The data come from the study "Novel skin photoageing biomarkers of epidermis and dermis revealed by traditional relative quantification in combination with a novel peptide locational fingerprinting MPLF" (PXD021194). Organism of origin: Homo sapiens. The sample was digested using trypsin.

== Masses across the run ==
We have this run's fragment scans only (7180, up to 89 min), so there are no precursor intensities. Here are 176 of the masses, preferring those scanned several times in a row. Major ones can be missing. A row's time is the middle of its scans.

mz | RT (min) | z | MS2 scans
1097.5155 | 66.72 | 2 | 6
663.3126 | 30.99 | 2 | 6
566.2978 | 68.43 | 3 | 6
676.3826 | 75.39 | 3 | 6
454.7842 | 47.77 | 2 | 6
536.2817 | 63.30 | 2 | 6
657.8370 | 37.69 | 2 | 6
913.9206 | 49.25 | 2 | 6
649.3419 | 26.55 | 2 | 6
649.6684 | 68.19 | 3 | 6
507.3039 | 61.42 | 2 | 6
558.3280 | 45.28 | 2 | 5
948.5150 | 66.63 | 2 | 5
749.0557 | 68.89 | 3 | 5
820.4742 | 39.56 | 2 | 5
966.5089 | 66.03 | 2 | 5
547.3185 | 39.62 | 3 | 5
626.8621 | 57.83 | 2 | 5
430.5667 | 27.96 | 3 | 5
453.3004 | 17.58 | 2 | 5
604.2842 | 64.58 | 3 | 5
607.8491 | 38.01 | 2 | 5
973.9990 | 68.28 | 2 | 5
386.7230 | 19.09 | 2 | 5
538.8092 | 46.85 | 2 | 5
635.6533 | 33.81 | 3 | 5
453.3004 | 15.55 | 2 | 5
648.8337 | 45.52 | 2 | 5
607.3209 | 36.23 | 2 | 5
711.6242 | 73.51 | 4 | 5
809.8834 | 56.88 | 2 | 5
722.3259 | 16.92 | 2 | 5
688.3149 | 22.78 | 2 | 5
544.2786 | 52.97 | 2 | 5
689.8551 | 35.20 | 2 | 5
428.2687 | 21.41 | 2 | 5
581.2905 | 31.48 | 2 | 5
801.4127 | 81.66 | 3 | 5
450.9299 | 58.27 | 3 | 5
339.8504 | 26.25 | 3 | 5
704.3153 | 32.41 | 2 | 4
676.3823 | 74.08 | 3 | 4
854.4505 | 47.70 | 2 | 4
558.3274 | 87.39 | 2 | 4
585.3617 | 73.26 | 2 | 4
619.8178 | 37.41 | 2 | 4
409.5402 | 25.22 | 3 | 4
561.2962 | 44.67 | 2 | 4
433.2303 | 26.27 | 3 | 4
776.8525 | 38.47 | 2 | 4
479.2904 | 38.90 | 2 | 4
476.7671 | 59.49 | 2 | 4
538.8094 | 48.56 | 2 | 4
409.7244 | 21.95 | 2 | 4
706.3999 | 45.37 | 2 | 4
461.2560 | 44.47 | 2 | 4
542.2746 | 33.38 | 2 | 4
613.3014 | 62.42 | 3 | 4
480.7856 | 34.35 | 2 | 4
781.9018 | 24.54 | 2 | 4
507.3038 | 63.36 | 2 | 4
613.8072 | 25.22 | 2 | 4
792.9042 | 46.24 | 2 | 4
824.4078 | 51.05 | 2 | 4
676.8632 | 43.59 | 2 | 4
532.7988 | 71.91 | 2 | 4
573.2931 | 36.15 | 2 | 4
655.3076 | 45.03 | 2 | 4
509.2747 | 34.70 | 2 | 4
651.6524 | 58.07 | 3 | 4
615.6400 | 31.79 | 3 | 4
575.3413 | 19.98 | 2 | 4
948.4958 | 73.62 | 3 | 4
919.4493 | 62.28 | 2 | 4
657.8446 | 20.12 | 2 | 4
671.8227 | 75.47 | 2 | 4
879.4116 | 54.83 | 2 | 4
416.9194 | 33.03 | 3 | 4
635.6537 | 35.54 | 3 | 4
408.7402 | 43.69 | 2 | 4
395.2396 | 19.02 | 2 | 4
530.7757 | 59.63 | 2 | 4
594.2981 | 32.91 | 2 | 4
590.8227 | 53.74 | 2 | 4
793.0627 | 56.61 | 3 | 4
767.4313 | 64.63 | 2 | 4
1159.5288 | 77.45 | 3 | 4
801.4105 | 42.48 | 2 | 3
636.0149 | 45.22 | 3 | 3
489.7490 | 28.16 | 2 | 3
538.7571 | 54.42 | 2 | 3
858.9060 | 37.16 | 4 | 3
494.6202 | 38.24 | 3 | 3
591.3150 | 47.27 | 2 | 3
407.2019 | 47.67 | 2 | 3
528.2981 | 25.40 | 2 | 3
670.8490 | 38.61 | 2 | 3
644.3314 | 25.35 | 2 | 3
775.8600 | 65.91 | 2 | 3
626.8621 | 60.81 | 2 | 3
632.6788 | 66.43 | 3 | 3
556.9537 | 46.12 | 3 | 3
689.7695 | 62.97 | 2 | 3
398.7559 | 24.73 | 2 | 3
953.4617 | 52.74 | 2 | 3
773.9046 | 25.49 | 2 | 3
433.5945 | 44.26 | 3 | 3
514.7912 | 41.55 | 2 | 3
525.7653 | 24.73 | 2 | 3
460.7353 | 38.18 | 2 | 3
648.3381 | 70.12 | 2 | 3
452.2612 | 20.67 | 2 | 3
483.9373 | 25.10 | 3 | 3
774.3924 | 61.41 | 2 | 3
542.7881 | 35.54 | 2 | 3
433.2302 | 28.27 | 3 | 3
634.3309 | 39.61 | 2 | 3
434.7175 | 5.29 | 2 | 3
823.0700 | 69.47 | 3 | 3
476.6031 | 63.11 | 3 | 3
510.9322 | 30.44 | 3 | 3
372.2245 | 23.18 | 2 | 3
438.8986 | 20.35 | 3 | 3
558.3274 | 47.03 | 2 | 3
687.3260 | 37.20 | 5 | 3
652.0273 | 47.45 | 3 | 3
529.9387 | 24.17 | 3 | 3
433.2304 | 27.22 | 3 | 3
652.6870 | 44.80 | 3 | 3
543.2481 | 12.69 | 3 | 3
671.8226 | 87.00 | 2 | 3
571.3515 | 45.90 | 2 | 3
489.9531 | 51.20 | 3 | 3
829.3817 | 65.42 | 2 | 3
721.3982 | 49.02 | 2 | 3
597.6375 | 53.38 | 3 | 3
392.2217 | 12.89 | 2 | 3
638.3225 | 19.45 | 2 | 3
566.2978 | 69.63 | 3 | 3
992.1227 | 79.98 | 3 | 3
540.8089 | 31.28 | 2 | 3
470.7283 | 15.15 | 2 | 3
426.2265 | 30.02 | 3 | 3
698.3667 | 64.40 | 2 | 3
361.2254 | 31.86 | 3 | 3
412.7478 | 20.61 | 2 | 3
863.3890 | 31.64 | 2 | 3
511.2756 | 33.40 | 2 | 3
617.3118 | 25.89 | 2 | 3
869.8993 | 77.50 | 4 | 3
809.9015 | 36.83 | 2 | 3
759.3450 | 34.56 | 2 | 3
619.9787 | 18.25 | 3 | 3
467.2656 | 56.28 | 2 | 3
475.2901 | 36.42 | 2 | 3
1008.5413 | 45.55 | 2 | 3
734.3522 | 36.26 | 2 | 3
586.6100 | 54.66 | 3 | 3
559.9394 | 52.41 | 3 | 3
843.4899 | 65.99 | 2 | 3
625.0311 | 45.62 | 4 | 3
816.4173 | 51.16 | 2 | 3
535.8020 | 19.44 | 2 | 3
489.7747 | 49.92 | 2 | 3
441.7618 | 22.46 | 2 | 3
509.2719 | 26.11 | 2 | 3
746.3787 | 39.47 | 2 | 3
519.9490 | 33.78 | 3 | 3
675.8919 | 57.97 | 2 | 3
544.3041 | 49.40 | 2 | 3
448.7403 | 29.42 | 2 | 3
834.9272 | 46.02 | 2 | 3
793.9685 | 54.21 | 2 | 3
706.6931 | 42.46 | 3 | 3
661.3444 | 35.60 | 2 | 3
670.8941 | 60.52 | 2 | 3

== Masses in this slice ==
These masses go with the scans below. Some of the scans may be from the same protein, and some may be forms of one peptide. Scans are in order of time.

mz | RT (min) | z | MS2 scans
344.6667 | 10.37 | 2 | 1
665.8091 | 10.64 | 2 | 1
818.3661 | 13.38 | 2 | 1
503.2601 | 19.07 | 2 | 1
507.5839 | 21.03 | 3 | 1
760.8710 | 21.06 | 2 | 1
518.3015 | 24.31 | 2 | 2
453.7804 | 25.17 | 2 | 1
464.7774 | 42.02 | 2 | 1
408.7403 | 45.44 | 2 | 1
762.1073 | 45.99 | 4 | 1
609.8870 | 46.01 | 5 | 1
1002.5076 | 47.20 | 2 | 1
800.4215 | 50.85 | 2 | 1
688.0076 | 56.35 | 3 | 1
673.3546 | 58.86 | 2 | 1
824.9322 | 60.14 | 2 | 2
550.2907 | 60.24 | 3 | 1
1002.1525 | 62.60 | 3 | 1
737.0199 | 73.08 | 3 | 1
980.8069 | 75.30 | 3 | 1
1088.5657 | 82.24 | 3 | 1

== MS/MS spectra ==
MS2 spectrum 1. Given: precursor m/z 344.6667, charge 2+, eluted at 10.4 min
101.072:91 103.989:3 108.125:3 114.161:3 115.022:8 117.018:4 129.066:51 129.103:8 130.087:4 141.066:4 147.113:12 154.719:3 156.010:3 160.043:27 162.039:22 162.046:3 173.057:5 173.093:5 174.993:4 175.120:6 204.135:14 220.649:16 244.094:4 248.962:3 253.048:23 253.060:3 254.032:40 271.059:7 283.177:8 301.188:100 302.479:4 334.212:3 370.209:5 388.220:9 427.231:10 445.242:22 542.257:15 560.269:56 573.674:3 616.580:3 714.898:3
Annotation: 147.113: y1, 204.135: y2, 301.188: y3, 388.220: y4, 445.242: y5, 560.269: y6, 129.066: b2, 244.094: b3, 129.103: y1-H2O, 130.087: y1-NH3, 283.177: y3-H2O, 370.209: y4-H2O, 427.231: y5-H2O, 542.257: y6-H2O, 101.072: a2, 173.057: int(DG)
Peptide call: GADGSPGK (99%)
Source protein: Collagen alpha-1(I) chain (COL1A1, P02452)

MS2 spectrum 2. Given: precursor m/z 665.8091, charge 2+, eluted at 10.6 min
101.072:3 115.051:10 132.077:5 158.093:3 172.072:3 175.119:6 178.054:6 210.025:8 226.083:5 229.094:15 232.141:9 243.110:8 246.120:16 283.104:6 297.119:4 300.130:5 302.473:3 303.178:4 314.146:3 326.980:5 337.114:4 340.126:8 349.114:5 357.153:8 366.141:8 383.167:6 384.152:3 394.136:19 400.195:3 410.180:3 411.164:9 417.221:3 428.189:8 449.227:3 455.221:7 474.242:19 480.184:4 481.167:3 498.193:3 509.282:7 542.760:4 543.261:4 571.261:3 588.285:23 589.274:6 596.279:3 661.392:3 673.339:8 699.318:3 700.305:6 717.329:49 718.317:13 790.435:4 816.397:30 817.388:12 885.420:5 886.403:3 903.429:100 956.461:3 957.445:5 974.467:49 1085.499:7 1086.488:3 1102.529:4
Annotation: 175.119: y1, 232.141: y2, 303.178: y3, 417.221: y4, 474.242: y5, 588.285: y6, 717.329: y7, 816.397: y8, 903.429: y9, 974.467: y10, 1102.529: y11, 115.051: b2, 229.094: b3, 357.153: b4, 428.189: b5, 158.093: y1-NH3, 400.195: y4-NH3, 571.261: y6-NH3, 699.318: y7-H2O, 700.305: y7-NH3, 885.420: y9-H2O, 886.403: y9-NH3, 956.461: y10-H2O, 957.445: y10-NH3, 1085.499: y11-NH3, 542.760: y11-H2O^2, 340.126: b4-NH3, 410.180: b5-H2O, 411.164: b5-NH3, 498.193: b6-NH3, 596.279: b7-H2O, 172.072: int(GN), 243.110: int(NQ), 300.130: int(GNQ), 314.146: int(NQA), 101.072: immonium Q, 543.261: y11-H2O^2 iso1
Peptide call: GGNQASVENGNAGR (99%)
Source protein: Extracellular superoxide dismutase [Cu-Zn] (SOD3, P08294)

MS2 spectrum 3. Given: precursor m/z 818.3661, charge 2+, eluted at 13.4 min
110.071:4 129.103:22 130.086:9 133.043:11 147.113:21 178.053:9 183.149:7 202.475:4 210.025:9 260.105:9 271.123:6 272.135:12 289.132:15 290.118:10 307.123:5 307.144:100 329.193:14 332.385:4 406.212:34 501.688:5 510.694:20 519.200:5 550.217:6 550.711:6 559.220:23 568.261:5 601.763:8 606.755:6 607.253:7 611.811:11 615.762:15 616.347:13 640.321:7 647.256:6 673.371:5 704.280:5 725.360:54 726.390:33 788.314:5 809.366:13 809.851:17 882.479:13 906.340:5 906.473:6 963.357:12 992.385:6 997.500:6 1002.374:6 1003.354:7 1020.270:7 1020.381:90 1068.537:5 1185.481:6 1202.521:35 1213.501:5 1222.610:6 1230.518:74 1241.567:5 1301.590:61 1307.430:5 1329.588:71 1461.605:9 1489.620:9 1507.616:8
Annotation: 147.113: y1, 307.144: y2, 406.212: y3, 616.347: y5, 673.371: y6, 272.135: b2, 519.200: b4, 647.256: b5, 704.280: b6, 906.340: b8, 963.357: b9, 1020.381: b10, 510.694: b10^2, 559.220: b11^2, 1230.518: b12, 615.762: b12^2, 1329.588: b13, 1489.620: b14, 129.103: y1-H2O, 130.086: y1-NH3, 289.132: y2-H2O, 290.118: y2-NH3, 1461.605: y14-H2O, 1002.374: b10-H2O, 1003.354: b10-NH3, 501.688: b10-H2O^2, 550.217: b11-H2O^2, 550.711: b11-NH3^2, 1213.501: b12-NH3, 606.755: b12-H2O^2, 607.253: b12-NH3^2, 992.385: a10, 1202.521: a12, 1301.590: a13, 809.366: precursor-H2O^2, 809.851: precursor-NH3^2, 260.105: int(VC[+57.0215]), 133.043: immonium C(cam)
Peptide call: RDSC[+57.0215]QGDSGGPLVC[+57.0215]K (99%)
Source protein: Tryptase beta-2 (TPSB2, P20231) (or a close relative)

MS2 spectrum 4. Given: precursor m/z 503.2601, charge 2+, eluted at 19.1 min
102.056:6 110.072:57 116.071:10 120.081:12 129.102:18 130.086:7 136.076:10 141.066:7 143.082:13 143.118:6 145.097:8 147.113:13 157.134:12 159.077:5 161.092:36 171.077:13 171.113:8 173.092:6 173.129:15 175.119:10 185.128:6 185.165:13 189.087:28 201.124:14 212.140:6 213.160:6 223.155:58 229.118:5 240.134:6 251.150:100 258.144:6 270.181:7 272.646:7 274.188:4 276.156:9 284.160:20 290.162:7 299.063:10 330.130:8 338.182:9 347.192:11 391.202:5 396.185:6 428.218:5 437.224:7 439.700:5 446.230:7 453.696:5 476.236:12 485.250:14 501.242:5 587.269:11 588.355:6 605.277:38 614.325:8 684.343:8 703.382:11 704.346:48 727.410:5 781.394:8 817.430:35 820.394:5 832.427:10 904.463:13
Annotation: 147.113: y1, 276.156: y2, 347.192: y3, 476.236: y4, 605.277: y5, 704.346: y6, 817.430: y7, 904.463: y8, 189.087: b2, 129.102: y1-H2O, 130.086: y1-NH3, 258.144: y2-H2O, 587.269: y5-H2O, 171.077: b2-H2O, 284.160: b3-H2O, 161.092: a2, 330.130: int(EEA), 102.056: immonium E
Peptide call: TSLVEEAEK (99%)
Source protein: Laminin subunit alpha-3 (LAMA3, Q16787)

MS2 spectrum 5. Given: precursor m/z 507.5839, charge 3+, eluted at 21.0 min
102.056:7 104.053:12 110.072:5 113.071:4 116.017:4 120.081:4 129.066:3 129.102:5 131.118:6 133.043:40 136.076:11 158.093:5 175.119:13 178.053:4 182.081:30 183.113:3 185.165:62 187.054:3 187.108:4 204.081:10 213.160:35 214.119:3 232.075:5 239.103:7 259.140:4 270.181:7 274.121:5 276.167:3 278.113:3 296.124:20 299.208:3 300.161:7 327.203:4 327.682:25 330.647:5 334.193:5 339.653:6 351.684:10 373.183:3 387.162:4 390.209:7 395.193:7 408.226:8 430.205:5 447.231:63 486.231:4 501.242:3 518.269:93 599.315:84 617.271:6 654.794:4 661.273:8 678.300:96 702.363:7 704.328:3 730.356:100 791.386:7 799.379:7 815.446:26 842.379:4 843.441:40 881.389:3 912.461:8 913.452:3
Annotation: 175.119: y1, 276.167: y2, 390.209: y3, 447.231: y4, 518.269: y5, 678.300: y6, 339.653: y6^2, 791.386: y7, 654.794: y11^2, 704.328: y12^2, 213.160: b2, 599.315: b5, 300.161: b5^2, 730.356: b6, 843.441: b7, 158.093: y1-NH3, 259.140: y2-NH3, 373.183: y3-NH3, 430.205: y4-NH3, 501.242: y5-NH3, 661.273: y6-NH3, 330.647: y6-H2O^2, 185.165: a2, 702.363: a6, 815.446: a7, 129.066: int(AG), 204.081: int(C[+57.0215]A-CO), 232.075: int(C[+57.0215]A), 274.121: int(LC[+57.0215]), 387.162: int(RDD), 486.231: int(VRDD), 104.053: immonium M, 133.043: immonium C(cam)
Peptide call: IVRDDMLC[+57.0215]AGNTR (99%)
Source protein: Tryptase beta-2 (TPSB2, P20231) (or a close relative)

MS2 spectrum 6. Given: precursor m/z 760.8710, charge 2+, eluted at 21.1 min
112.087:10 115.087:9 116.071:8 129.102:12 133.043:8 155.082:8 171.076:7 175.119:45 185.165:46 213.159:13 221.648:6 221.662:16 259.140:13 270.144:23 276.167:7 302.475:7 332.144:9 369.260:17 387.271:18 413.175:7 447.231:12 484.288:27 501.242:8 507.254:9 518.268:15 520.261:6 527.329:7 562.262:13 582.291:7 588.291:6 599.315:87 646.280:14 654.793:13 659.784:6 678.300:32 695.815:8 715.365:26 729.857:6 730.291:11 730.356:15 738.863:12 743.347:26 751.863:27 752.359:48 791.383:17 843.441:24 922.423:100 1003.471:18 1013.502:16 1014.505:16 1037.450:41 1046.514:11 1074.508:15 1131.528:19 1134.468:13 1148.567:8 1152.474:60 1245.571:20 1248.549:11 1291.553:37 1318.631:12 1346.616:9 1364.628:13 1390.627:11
The same neutral mass as scan 5, at another charge and at about the same time. Shared peaks include that scan's b7, y1, y2, y4, y5, y6, y7 and y11^2.
Annotation: 175.119: y1, 276.167: y2, 447.231: y4, 518.268: y5, 678.300: y6, 791.383: y7, 922.423: y8, 1037.450: y9, 1152.474: y10, 654.793: y11^2, 213.159: b2, 369.260: b3, 484.288: b4, 599.315: b5, 730.356: b6, 843.441: b7, 1003.471: b8, 1074.508: b9, 1131.528: b10, 1245.571: b11, 1346.616: b12, 259.140: y2-NH3, 501.242: y5-NH3, 1134.468: y10-H2O, 1291.553: y11-NH3, 646.280: y11-NH3^2, 1390.627: y12-NH3, 695.815: y12-NH3^2, 582.291: b5-NH3, 185.165: a2, 1046.514: a9, 1318.631: a12, 751.863: precursor-H2O^2, 752.359: precursor-NH3^2, 112.087: immonium R-NH3, 133.043: immonium C(cam)
Peptide call: IVRDDMLC[+57.0215]AGNTR (99%)
Source protein: Tryptase beta-2 (TPSB2, P20231) (or a close relative)

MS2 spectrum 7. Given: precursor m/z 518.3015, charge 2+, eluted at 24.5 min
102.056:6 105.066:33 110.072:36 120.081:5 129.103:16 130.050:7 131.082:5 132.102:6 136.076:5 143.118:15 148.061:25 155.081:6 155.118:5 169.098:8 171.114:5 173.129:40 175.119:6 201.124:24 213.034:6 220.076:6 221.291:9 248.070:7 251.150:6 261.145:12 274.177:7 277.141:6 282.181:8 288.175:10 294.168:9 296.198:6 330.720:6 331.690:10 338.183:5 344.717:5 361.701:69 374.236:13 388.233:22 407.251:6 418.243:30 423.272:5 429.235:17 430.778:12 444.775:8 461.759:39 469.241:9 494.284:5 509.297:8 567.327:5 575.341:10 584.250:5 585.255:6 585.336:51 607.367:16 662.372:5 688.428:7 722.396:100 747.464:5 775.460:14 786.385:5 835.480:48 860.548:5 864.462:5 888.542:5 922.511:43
Annotation: 148.061: y1, 261.145: y2, 429.235: y4, 585.336: y5, 722.396: y6, 361.701: y6^2, 835.480: y7, 418.243: y7^2, 922.511: y8, 461.759: y8^2, 201.124: b2, 607.367: b5, 775.460: b7, 388.233: b7^2, 888.542: b8, 444.775: b8^2, 130.050: y1-H2O, 567.327: y5-H2O, 296.198: b3-H2O, 173.129: a2, 747.464: a7, 860.548: a8, 509.297: precursor-H2O^2, 169.098: int(PA), 251.150: int(LH), 282.181: int(PAL), 294.168: int(HR), 338.183: int(SLH), 407.251: int(LHR), 494.284: int(SLHR), 102.056: immonium E, 110.072: immonium H
Peptide call: LSLHRPALE (99%)
Source protein: Immunoglobulin heavy constant alpha 1 (IGHA1, P01876) (or a close relative)

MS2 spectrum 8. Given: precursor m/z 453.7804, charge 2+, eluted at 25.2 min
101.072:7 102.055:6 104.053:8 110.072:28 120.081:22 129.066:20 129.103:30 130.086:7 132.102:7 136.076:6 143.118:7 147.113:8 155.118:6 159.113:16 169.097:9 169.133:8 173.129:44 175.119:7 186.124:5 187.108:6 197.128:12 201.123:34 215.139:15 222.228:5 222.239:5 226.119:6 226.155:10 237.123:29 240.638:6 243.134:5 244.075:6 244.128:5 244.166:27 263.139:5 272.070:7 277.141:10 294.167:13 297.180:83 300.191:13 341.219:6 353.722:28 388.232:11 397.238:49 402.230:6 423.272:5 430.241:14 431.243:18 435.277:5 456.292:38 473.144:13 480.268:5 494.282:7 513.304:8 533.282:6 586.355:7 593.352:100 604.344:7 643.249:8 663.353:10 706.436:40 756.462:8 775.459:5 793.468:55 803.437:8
Compared with scan 7, this peptide measures about 129.04 Da lighter. The peaks in common include that scan's b2, b7 and b7^2. Shifted by that mass, divided by the ion's charge: that scan's y2 to 132.102 (y1 here), y4 to 300.191 (y3 here), y5 to 456.292 (y4 here), y6 to 593.352 (y5 here), y6^2 to 297.180 (y5^2 here).
Annotation: 132.102: y1, 300.191: y3, 456.292: y4, 593.352: y5, 297.180: y5^2, 706.436: y6, 353.722: y6^2, 793.468: y7, 397.238: y7^2, 201.123: b2, 775.459: b7, 388.232: b7^2, 173.129: a2, 169.097: int(PA), 294.167: int(HR), 494.282: int(SLHR), 110.072: immonium H
Peptide call: LSLHRPAL (99%)
Source protein: Immunoglobulin heavy constant alpha 1 (IGHA1, P01876) (or a close relative)

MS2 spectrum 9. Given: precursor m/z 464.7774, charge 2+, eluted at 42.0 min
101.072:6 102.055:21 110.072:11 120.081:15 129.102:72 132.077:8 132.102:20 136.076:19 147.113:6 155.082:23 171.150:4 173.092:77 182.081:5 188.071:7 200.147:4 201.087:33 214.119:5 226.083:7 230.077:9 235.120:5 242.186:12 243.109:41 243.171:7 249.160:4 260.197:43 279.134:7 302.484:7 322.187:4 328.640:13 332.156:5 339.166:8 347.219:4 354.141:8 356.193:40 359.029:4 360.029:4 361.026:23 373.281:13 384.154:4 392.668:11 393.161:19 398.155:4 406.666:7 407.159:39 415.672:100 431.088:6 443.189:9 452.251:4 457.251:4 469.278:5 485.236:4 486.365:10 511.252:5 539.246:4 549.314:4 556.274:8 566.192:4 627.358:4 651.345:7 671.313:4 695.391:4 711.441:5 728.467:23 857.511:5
Annotation: 147.113: y1, 260.197: y2, 373.281: y3, 486.365: y4, 728.467: y6, 857.511: y7, 201.087: b2, 443.189: b4, 556.274: b5, 129.102: y1-H2O, 242.186: y2-H2O, 243.171: y2-NH3, 711.441: y6-NH3, 539.246: b5-NH3, 651.345: b6-H2O, 173.092: a2, 356.193: int(NQI), 469.278: int(NQIL), 485.236: int(ENQI), 101.072: immonium Q, 102.055: immonium E
Peptide call: AENQILLK (99%)
Source protein: Centrosomal protein of 290 kDa (CEP290, O15078)

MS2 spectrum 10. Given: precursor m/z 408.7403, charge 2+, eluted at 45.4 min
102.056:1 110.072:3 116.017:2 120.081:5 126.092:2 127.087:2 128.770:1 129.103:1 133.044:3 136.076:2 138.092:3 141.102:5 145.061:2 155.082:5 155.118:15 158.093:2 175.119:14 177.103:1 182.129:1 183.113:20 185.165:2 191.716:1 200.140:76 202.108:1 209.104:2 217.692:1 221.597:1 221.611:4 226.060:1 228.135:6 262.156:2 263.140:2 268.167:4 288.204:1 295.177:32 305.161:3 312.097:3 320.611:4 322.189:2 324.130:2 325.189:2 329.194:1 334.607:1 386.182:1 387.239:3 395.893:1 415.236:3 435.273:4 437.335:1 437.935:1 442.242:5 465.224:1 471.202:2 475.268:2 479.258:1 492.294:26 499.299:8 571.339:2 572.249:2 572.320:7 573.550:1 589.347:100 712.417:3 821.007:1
Annotation: 175.119: y1, 288.204: y2, 435.273: y3, 492.294: y4, 589.347: y5, 295.177: y5^2, 228.135: b2, 325.189: b3, 158.093: y1-NH3, 475.268: y4-NH3, 572.320: y5-NH3, 200.140: a2, 127.087: int(PG-CO), 155.082: int(PG), 268.167: int(IPG), 415.236: int(IPGF), 120.081: immonium F
Peptide call: NIPGFLR (99%)
Source protein: Protein ABHD12B (ABHD12B, Q7Z5M8)

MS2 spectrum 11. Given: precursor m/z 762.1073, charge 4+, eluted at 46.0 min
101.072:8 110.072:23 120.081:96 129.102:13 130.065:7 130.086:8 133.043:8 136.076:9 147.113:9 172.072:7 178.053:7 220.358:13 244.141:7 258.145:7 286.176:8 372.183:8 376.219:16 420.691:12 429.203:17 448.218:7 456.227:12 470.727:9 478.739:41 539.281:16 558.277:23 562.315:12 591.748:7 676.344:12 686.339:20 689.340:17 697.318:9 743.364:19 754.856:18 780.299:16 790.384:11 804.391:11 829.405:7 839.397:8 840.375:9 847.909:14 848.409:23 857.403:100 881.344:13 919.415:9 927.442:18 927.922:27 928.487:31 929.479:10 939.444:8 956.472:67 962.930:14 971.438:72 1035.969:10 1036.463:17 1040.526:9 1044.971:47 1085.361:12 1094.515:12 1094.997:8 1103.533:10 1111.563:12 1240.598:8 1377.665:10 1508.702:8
Annotation: 147.113: y1, 376.219: y3, 539.281: y4, 676.344: y5, 790.384: y6, 927.442: y7, 1040.526: y8, 1111.563: y9, 1240.598: y10, 1377.665: y11, 689.340: y11^2, 1508.702: y12, 754.856: y12^2, 804.391: y13^2, 847.909: y14^2, 927.922: y15^2, 971.438: y16^2, 1044.971: y17^2, 1094.515: y18^2, 244.141: b2, 558.277: b4, 686.339: b5, 743.364: b6, 372.183: b6^2, 857.403: b7, 429.203: b7^2, 956.472: b8, 478.739: b8^2, 1103.533: b9, 129.102: y1-H2O, 130.086: y1-NH3, 258.145: y2-NH3, 919.415: y15-NH3^2, 962.930: y16-NH3^2, 1035.969: y17-H2O^2, 1036.463: y17-NH3^2, 839.397: b7-H2O, 840.375: b7-NH3, 420.691: b7-NH3^2, 939.444: b8-NH3, 829.405: a7, 172.072: int(GN), 448.218: int(NVFS), 101.072: immonium Q, 110.072: immonium H, 120.081: immonium F, 133.043: immonium C(cam), 136.076: immonium Y, 848.409: y14^2 iso1
Peptide call: SRWQQGNVFSC[+57.0215]SVMHEALHNHYTQK picked at isotope +1 (90%)
Source protein: Immunoglobulin gamma-1 heavy chain (P0DOX5) (or a close relative)

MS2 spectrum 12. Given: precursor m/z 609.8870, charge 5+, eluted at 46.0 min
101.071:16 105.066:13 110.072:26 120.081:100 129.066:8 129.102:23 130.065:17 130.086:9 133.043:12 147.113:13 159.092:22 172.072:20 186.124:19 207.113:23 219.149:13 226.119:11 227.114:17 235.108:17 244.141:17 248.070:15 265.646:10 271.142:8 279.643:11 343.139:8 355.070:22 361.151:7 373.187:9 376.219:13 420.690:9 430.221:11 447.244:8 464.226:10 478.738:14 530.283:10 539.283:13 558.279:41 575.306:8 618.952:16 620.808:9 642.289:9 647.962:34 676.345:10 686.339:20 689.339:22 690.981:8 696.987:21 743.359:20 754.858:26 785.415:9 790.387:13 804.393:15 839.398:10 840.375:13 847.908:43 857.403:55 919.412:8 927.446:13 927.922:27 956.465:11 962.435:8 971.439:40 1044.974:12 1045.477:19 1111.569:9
Annotation: 147.113: y1, 376.219: y3, 539.283: y4, 676.345: y5, 226.119: y5^3, 790.387: y6, 927.446: y7, 464.226: y7^2, 1111.569: y9, 620.808: y10^2, 689.339: y11^2, 754.858: y12^2, 804.393: y13^2, 847.908: y14^2, 927.922: y15^2, 618.952: y15^3, 971.439: y16^2, 647.962: y16^3, 1044.974: y17^2, 696.987: y17^3, 244.141: b2, 430.221: b3, 558.279: b4, 279.643: b4^2, 686.339: b5, 743.359: b6, 857.403: b7, 956.465: b8, 478.738: b8^2, 129.102: y1-H2O, 130.086: y1-NH3, 919.412: y15-NH3^2, 962.435: y16-H2O^2, 227.114: b2-NH3, 839.398: b7-H2O, 840.375: b7-NH3, 420.690: b7-NH3^2, 530.283: a4, 172.072: int(GN), 207.113: int(FS-CO), 235.108: int(FS), 248.070: int(SC[+57.0215]), 271.142: int(GNV), 101.071: immonium Q, 110.072: immonium H, 120.081: immonium F, 133.043: immonium C(cam), 159.092: immonium W, 1045.477: y17^2 iso1
Peptide call: SRWQQGNVFSC[+57.0215]SVMHEALHNHYTQK picked at isotope +1 (90%)
Source protein: Immunoglobulin gamma-1 heavy chain (P0DOX5) (or a close relative)

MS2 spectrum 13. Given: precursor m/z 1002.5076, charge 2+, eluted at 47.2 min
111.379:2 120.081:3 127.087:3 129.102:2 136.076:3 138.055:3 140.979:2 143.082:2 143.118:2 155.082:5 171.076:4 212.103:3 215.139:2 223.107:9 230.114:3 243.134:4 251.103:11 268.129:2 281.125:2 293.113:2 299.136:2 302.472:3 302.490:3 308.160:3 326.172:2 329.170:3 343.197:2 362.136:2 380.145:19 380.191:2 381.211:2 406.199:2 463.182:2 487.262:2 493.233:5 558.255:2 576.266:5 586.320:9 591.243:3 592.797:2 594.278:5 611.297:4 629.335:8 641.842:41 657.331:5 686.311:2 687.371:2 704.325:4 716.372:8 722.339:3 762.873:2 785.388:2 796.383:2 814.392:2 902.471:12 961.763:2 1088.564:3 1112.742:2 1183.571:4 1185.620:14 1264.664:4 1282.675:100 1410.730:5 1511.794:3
Annotation: none made
Peptide call: unidentified

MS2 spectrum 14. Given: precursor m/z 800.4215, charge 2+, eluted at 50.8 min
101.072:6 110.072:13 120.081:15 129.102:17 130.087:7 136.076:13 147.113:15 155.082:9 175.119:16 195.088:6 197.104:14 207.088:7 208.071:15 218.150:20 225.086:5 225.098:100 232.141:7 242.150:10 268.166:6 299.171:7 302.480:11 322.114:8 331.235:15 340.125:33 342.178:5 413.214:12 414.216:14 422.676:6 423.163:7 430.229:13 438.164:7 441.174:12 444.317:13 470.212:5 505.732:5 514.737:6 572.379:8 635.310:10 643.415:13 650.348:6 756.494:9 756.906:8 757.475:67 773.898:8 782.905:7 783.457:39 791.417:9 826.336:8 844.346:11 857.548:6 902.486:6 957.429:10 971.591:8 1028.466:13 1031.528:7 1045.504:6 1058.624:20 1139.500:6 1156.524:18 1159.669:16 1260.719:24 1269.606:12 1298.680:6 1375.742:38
Annotation: 147.113: y1, 218.150: y2, 331.235: y3, 444.317: y4, 572.379: y5, 643.415: y6, 756.494: y7, 857.548: y8, 971.591: y9, 1058.624: y10, 1159.669: y11, 1260.719: y12, 1375.742: y13, 756.906: y14^2, 225.098: b2, 340.125: b3, 441.174: b4, 844.346: b8, 422.676: b8^2, 957.429: b9, 1028.466: b10, 514.737: b10^2, 1156.524: b11, 1269.606: b12, 635.310: b12^2, 129.102: y1-H2O, 130.087: y1-NH3, 207.088: b2-H2O, 322.114: b3-H2O, 423.163: b4-H2O, 826.336: b8-H2O, 470.212: b9-H2O^2, 505.732: b10-H2O^2, 1139.500: b11-NH3, 197.104: a2, 791.417: precursor-H2O^2, 242.150: int(QL), 101.072: immonium Q, 110.072: immonium H
Peptide call: SHDTTSNTLAQLLAK (99%)
Source protein: Caveolae-associated protein 3 (CAVIN3, Q969G5)

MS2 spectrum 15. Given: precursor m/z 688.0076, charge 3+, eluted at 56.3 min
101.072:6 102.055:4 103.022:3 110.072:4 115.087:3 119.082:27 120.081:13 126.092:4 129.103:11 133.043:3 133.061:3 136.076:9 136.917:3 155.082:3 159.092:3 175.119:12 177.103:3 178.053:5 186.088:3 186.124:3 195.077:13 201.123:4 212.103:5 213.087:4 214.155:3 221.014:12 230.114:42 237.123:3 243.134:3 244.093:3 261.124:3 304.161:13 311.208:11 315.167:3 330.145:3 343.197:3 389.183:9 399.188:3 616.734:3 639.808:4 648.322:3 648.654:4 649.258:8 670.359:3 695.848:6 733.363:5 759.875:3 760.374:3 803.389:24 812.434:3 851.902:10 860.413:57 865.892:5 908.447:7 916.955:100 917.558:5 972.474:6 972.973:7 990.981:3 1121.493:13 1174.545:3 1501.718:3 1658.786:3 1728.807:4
Annotation: 175.119: y1, 304.161: y2, 1121.493: y9, 695.848: y11^2, 759.875: y12^2, 803.389: y13^2, 860.413: y14^2, 916.955: y15^2, 230.114: b2, 343.197: b3, 1501.718: y12-NH3, 851.902: y14-NH3^2, 908.447: y15-NH3^2, 972.474: y16-NH3^2, 212.103: b2-H2O, 213.087: b2-NH3, 243.134: int(EL), 315.167: int(INS), 101.072: immonium Q, 102.055: immonium E, 760.374: y12^2 iso1, 972.973: y16-NH3^2 iso1
Peptide call: TQINSQLRPMMSELEER (99%)
Source protein: Laminin subunit gamma-2 (LAMC2, Q13753)

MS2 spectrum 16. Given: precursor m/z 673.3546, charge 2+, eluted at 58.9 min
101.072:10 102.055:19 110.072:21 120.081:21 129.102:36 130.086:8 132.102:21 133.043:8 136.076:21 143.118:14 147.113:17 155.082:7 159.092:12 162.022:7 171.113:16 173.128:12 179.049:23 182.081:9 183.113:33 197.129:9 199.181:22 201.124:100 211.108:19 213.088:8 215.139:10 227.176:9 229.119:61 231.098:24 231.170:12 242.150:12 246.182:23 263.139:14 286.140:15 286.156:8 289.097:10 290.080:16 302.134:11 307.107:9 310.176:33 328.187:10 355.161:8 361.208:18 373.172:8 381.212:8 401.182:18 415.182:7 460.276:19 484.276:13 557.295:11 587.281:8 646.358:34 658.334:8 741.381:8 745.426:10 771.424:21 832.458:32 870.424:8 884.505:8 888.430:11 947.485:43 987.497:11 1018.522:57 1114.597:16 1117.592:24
Annotation: 147.113: y1, 246.182: y2, 361.208: y3, 460.276: y4, 646.358: y5, 745.426: y6, 832.458: y7, 947.485: y8, 1018.522: y9, 1117.592: y10, 229.119: b2, 328.187: b3, 129.102: y1-H2O, 130.086: y1-NH3, 211.108: b2-H2O, 310.176: b3-H2O, 381.212: b4-H2O, 102.055: a1, 201.124: a2, 143.118: int(VA-CO), 171.113: int(VA), 286.140: int(VAD), 286.156: int(VW), 302.134: int(DSV), 373.172: int(VADS), 401.182: int(WVD), 159.092: immonium W
Peptide call: EVVADSVWVDVK (99%)
Source protein: Complement C3 (C3, P01024)

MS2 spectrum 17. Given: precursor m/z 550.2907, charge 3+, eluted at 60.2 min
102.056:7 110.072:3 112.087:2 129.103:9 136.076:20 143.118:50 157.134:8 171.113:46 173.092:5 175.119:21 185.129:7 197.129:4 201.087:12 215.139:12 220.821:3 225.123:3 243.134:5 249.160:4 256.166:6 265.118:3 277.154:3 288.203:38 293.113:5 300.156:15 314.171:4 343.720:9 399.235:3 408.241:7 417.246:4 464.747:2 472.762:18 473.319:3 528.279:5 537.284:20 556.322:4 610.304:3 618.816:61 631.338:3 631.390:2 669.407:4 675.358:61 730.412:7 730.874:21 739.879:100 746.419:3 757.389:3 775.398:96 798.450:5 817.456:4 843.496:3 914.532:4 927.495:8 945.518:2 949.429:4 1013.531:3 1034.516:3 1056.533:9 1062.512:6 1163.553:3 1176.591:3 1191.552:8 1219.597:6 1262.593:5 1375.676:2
Annotation: 175.119: y1, 288.203: y2, 417.246: y3, 343.720: y5^2, 408.241: y6^2, 472.762: y7^2, 537.284: y8^2, 618.816: y9^2, 675.358: y10^2, 739.879: y11^2, 775.398: y12^2, 171.113: b2, 300.156: b3, 399.235: y3-H2O, 556.322: y4-NH3, 669.407: y5-NH3, 798.450: y6-NH3, 927.495: y7-NH3, 1056.533: y8-NH3, 528.279: y8-H2O^2, 1219.597: y9-NH3, 610.304: y9-NH3^2, 730.874: y11-H2O^2, 143.118: a2, 173.092: int(AE-CO), 201.087: int(AE), 215.139: int(EL-CO), 225.123: int(EL-H2O), 243.134: int(EL), 249.160: int(LY-CO), 265.118: int(YE-CO), 277.154: int(LY), 293.113: int(YE), 314.171: int(AEL), 102.056: immonium E, 112.087: immonium R-NH3, 136.076: immonium Y
Peptide call: VAELYEEELRELR (99%)
Source protein: Desmin (DES, P17661)

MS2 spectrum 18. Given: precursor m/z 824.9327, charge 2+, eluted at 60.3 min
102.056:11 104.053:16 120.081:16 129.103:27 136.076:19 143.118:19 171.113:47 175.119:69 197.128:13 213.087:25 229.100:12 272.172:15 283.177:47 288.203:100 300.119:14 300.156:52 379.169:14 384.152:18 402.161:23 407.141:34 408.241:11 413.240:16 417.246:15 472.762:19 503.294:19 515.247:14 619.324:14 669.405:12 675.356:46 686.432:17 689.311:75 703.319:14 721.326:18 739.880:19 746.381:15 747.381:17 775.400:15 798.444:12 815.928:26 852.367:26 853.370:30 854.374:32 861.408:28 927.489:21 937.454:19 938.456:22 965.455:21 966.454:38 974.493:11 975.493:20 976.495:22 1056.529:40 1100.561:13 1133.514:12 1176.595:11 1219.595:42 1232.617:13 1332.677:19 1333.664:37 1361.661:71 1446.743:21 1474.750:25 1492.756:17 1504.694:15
The same neutral mass as scan 17, in a different charge state and at about the same time. Recurring here: that scan's y1, y2, y3, y6^2, y7^2, y10^2, y11^2 and y12^2.
Annotation: 175.119: y1, 288.203: y2, 417.246: y3, 686.432: y5, 408.241: y6^2, 472.762: y7^2, 675.356: y10^2, 739.880: y11^2, 775.400: y12^2, 171.113: b2, 300.156: b3, 413.240: b4, 1232.617: b10, 1361.661: b11, 1474.750: b12, 669.405: y5-NH3, 798.444: y6-NH3, 927.489: y7-NH3, 1056.529: y8-NH3, 1219.595: y9-NH3, 1332.677: y10-NH3, 143.118: a2, 1333.664: a11, 1446.743: a12, 815.928: precursor-H2O^2, 102.056: immonium E, 136.076: immonium Y
Peptide call: VAELYEEELRELR (99%)
Source protein: Desmin (DES, P17661)

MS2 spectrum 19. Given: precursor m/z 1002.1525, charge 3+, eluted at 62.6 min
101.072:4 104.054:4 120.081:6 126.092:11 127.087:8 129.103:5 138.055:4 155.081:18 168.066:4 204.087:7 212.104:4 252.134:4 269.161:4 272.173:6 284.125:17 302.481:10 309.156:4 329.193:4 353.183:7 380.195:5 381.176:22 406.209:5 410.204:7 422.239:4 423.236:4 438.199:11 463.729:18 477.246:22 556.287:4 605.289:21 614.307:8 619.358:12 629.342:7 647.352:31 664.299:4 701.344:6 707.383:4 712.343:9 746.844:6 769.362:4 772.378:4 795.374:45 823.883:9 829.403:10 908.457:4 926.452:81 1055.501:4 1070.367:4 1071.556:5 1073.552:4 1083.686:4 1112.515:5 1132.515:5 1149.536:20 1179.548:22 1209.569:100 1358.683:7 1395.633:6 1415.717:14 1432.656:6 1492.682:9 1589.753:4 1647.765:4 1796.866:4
Annotation: 272.173: y2, 329.193: y3, 614.307: y6, 701.344: y7, 772.378: y8, 829.403: y9, 926.452: y10, 463.729: y10^2, 1055.501: y11, 1112.515: y12, 1209.569: y13, 605.289: y13^2, 1395.633: y15, 1492.682: y16, 746.844: y16^2, 1589.753: y17, 795.374: y17^2, 823.883: y18^2, 1179.548: y25^2, 422.239: b5, 647.352: b8, 1358.683: b15, 1415.717: b16, 629.342: b8-H2O, 619.358: a8, 127.087: int(PG-CO), 155.081: int(PG), 252.134: int(PGP), 284.125: int(PGE), 309.156: int(GPPG), 380.195: int(PGPQ), 381.176: int(PPGE), 406.209: int(PGPPG), 438.199: int(PGEPG), 477.246: int(PGPPGA), 101.072: immonium Q, 104.054: immonium M, 120.081: immonium F
Peptide call: GLPGPPGAPGPQGFQGPPGEPGEPGASGPMGPR (99%)
Source protein: Collagen alpha-1(I) chain (COL1A1, P02452)

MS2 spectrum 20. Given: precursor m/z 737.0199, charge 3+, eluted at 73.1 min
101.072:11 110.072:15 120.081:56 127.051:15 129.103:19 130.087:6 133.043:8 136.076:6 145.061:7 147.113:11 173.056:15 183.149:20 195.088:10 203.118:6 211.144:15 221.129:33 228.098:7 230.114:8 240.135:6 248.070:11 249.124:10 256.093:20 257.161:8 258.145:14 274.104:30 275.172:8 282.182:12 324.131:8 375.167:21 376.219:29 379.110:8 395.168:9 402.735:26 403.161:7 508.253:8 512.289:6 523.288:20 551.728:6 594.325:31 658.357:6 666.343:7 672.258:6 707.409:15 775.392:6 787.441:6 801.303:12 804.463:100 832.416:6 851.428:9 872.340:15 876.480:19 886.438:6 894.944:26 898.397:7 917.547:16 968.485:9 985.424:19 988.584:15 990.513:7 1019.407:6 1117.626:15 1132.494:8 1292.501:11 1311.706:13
Annotation: 147.113: y1, 275.172: y2, 376.219: y3, 523.288: y4, 594.325: y5, 707.409: y6, 804.463: y7, 402.735: y7^2, 917.547: y8, 988.584: y9, 1117.626: y10, 1311.706: y12, 851.428: y15^2, 894.944: y16^2, 968.485: y17^2, 173.056: b2, 274.104: b3, 1292.501: b12, 129.103: y1-H2O, 130.087: y1-NH3, 257.161: y2-H2O, 258.145: y2-NH3, 787.441: y7-NH3, 886.438: y16-NH3^2, 256.093: b3-H2O, 403.161: b4-H2O, 145.061: a2, 183.149: int(LP-CO), 195.088: int(GH), 211.144: int(LP), 221.129: int(TF-CO), 230.114: int(TQ), 248.070: int(SC[+57.0215]), 249.124: int(TF), 282.182: int(ALP), 324.131: int(GHE), 379.110: int(SC[+57.0215]M), 395.168: int(GHEA), 658.357: int(PLAFTQ), 101.072: immonium Q, 110.072: immonium H, 120.081: immonium F, 133.043: immonium C(cam)
Peptide call: GDTFSC[+57.0215]MVGHEALPLAFTQK (99%)
Source protein: Immunoglobulin heavy constant alpha 1 (IGHA1, P01876)

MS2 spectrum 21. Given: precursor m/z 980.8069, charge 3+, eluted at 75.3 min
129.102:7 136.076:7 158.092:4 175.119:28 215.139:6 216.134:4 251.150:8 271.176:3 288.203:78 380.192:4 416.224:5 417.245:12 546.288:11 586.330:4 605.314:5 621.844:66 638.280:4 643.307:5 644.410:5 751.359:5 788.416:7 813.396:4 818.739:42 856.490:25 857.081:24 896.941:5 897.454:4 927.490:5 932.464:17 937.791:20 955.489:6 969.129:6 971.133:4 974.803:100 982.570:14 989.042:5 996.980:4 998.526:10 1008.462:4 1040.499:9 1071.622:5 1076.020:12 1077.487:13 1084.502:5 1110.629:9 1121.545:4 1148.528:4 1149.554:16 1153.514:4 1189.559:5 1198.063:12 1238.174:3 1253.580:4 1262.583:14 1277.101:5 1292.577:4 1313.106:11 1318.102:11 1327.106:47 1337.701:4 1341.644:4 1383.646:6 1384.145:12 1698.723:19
Annotation: 175.119: y1, 288.203: y2, 417.245: y3, 546.288: y4, 788.416: y6, 621.844: y10^2, 896.941: y15^2, 932.464: y16^2, 996.980: y17^2, 1040.499: y18^2, 1076.020: y19^2, 1149.554: y20^2, 857.081: y22^3, 937.791: y24^3, 643.307: b5, 1077.487: b9, 1148.528: b10, 1292.577: b12, 1698.723: b15, 1198.063: b21^2, 1262.583: b22^2, 1327.106: b23^2, 1383.646: b24^2, 158.092: y1-NH3, 271.176: y2-NH3, 927.490: y7-NH3, 998.526: y8-NH3, 1110.629: y9-H2O, 638.280: b12-NH3^2, 1189.559: b21-NH3^2, 1253.580: b22-H2O^2, 1318.102: b23-H2O^2, 215.139: a2, 974.803: precursor-H2O^3, 136.076: immonium Y, 1384.145: b24^2 iso1
Peptide call: ELEDRFASEASGYQDNIARLEEEIR (99%)
Source protein: Desmin (DES, P17661)

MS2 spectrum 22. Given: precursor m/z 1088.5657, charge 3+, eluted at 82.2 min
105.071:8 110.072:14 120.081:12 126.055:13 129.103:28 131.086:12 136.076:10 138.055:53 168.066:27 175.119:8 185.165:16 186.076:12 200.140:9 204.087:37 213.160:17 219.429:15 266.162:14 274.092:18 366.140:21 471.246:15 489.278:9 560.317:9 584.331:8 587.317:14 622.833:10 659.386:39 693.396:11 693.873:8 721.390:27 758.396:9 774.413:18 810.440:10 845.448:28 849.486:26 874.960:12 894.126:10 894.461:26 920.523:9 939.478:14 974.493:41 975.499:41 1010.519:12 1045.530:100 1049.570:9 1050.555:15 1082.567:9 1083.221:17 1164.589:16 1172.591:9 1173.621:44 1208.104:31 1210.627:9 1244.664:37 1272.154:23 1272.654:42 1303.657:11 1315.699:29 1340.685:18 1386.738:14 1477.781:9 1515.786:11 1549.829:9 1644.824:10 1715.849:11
Annotation: 175.119: y1, 489.278: y4, 560.317: y5, 659.386: y6, 774.413: y7, 845.448: y8, 974.493: y9, 1045.530: y10, 1173.621: y11, 587.317: y11^2, 1244.664: y12, 622.833: y12^2, 1315.699: y13, 1386.738: y14, 693.873: y14^2, 1515.786: y15, 758.396: y15^2, 1644.824: y16, 1715.849: y17, 1050.555: y21^2, 1172.591: y23^2, 1208.104: y24^2, 1272.154: y25^2, 1340.685: y26^2, 213.160: b2, 471.246: b4, 584.331: b5, 721.390: b6, 849.486: b7, 920.523: b8, 1049.570: b9, 1164.589: b10, 1477.781: b13, 810.440: b15^2, 874.960: b16^2, 939.478: b17^2, 1010.519: b19^2, 185.165: a2, 693.396: a6, 1082.567: precursor-H2O^3, 200.140: int(KA), 266.162: int(HK), 110.072: immonium H, 975.499: y9 iso1, 1272.654: y25^2 iso1
Peptide call: VLEELHKAEDSLLAAEEAAAKAEADVASLNR (99%)
Source protein: Isoform 6 of Tropomyosin alpha-1 chain (TPM1, P09493-6)

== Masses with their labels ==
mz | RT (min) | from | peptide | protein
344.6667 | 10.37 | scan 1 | GADGSPGK | COL1A1
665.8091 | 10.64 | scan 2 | GGNQASVENGNAGR | SOD3
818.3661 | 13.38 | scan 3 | RDSC[+57.0215]QGDSGGPLVC[+57.0215]K | TPSB2 (or a close relative)
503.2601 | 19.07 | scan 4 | TSLVEEAEK | LAMA3
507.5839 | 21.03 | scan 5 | IVRDDMLC[+57.0215]AGNTR | TPSB2 (or a close relative)
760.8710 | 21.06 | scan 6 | IVRDDMLC[+57.0215]AGNTR | TPSB2 (or a close relative)
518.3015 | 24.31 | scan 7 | LSLHRPALE | IGHA1 (or a close relative)
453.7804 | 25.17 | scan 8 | LSLHRPAL | IGHA1 (or a close relative)
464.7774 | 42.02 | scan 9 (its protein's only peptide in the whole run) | AENQILLK | CEP290 (rests on one peptide)
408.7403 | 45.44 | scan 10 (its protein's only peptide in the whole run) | NIPGFLR | ABHD12B (rests on one peptide)
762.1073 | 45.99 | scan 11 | SRWQQGNVFSC[+57.0215]SVMHEALHNHYTQK picked at isotope +1 | Immunoglobulin gamma-1 heavy chain (P0DOX5) (or a close relative)
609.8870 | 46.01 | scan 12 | SRWQQGNVFSC[+57.0215]SVMHEALHNHYTQK picked at isotope +1 | Immunoglobulin gamma-1 heavy chain (P0DOX5) (or a close relative)
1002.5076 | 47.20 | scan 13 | no label | -
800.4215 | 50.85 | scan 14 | SHDTTSNTLAQLLAK | CAVIN3
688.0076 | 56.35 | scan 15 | TQINSQLRPMMSELEER | LAMC2
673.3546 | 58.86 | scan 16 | EVVADSVWVDVK | C3
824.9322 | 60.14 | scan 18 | VAELYEEELRELR | DES
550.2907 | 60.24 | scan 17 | VAELYEEELRELR | DES
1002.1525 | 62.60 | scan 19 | GLPGPPGAPGPQGFQGPPGEPGEPGASGPMGPR | COL1A1
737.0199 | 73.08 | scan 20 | GDTFSC[+57.0215]MVGHEALPLAFTQK | IGHA1
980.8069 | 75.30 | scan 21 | ELEDRFASEASGYQDNIARLEEEIR | DES
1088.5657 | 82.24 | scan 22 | VLEELHKAEDSLLAAEEAAAKAEADVASLNR | TPM1

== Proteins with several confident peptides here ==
- Scans 1 and 19: 2 peptides of Collagen alpha-1(I) chain (COL1A1, P02452). These scans cover residues 188-220 and 752-759 of its 1464 residues.
- Scans 3, 5 and 6: 2 peptides of Tryptase beta-2 (TPSB2, P20231). These scans cover residues 204-231 of its 275 residues. Each could also come from a close relative.
- Scans 7, 8 and 20: 3 peptides of Immunoglobulin heavy constant alpha 1 (IGHA1, P01876). These scans cover residues 127-135 and 308-327 of its 398 residues. 2 of the peptides could also come from a close relative.
- Scans 17, 18 and 21: 2 peptides of Desmin (DES, P17661). These scans cover residues 151-163 and 351-375 of its 470 residues.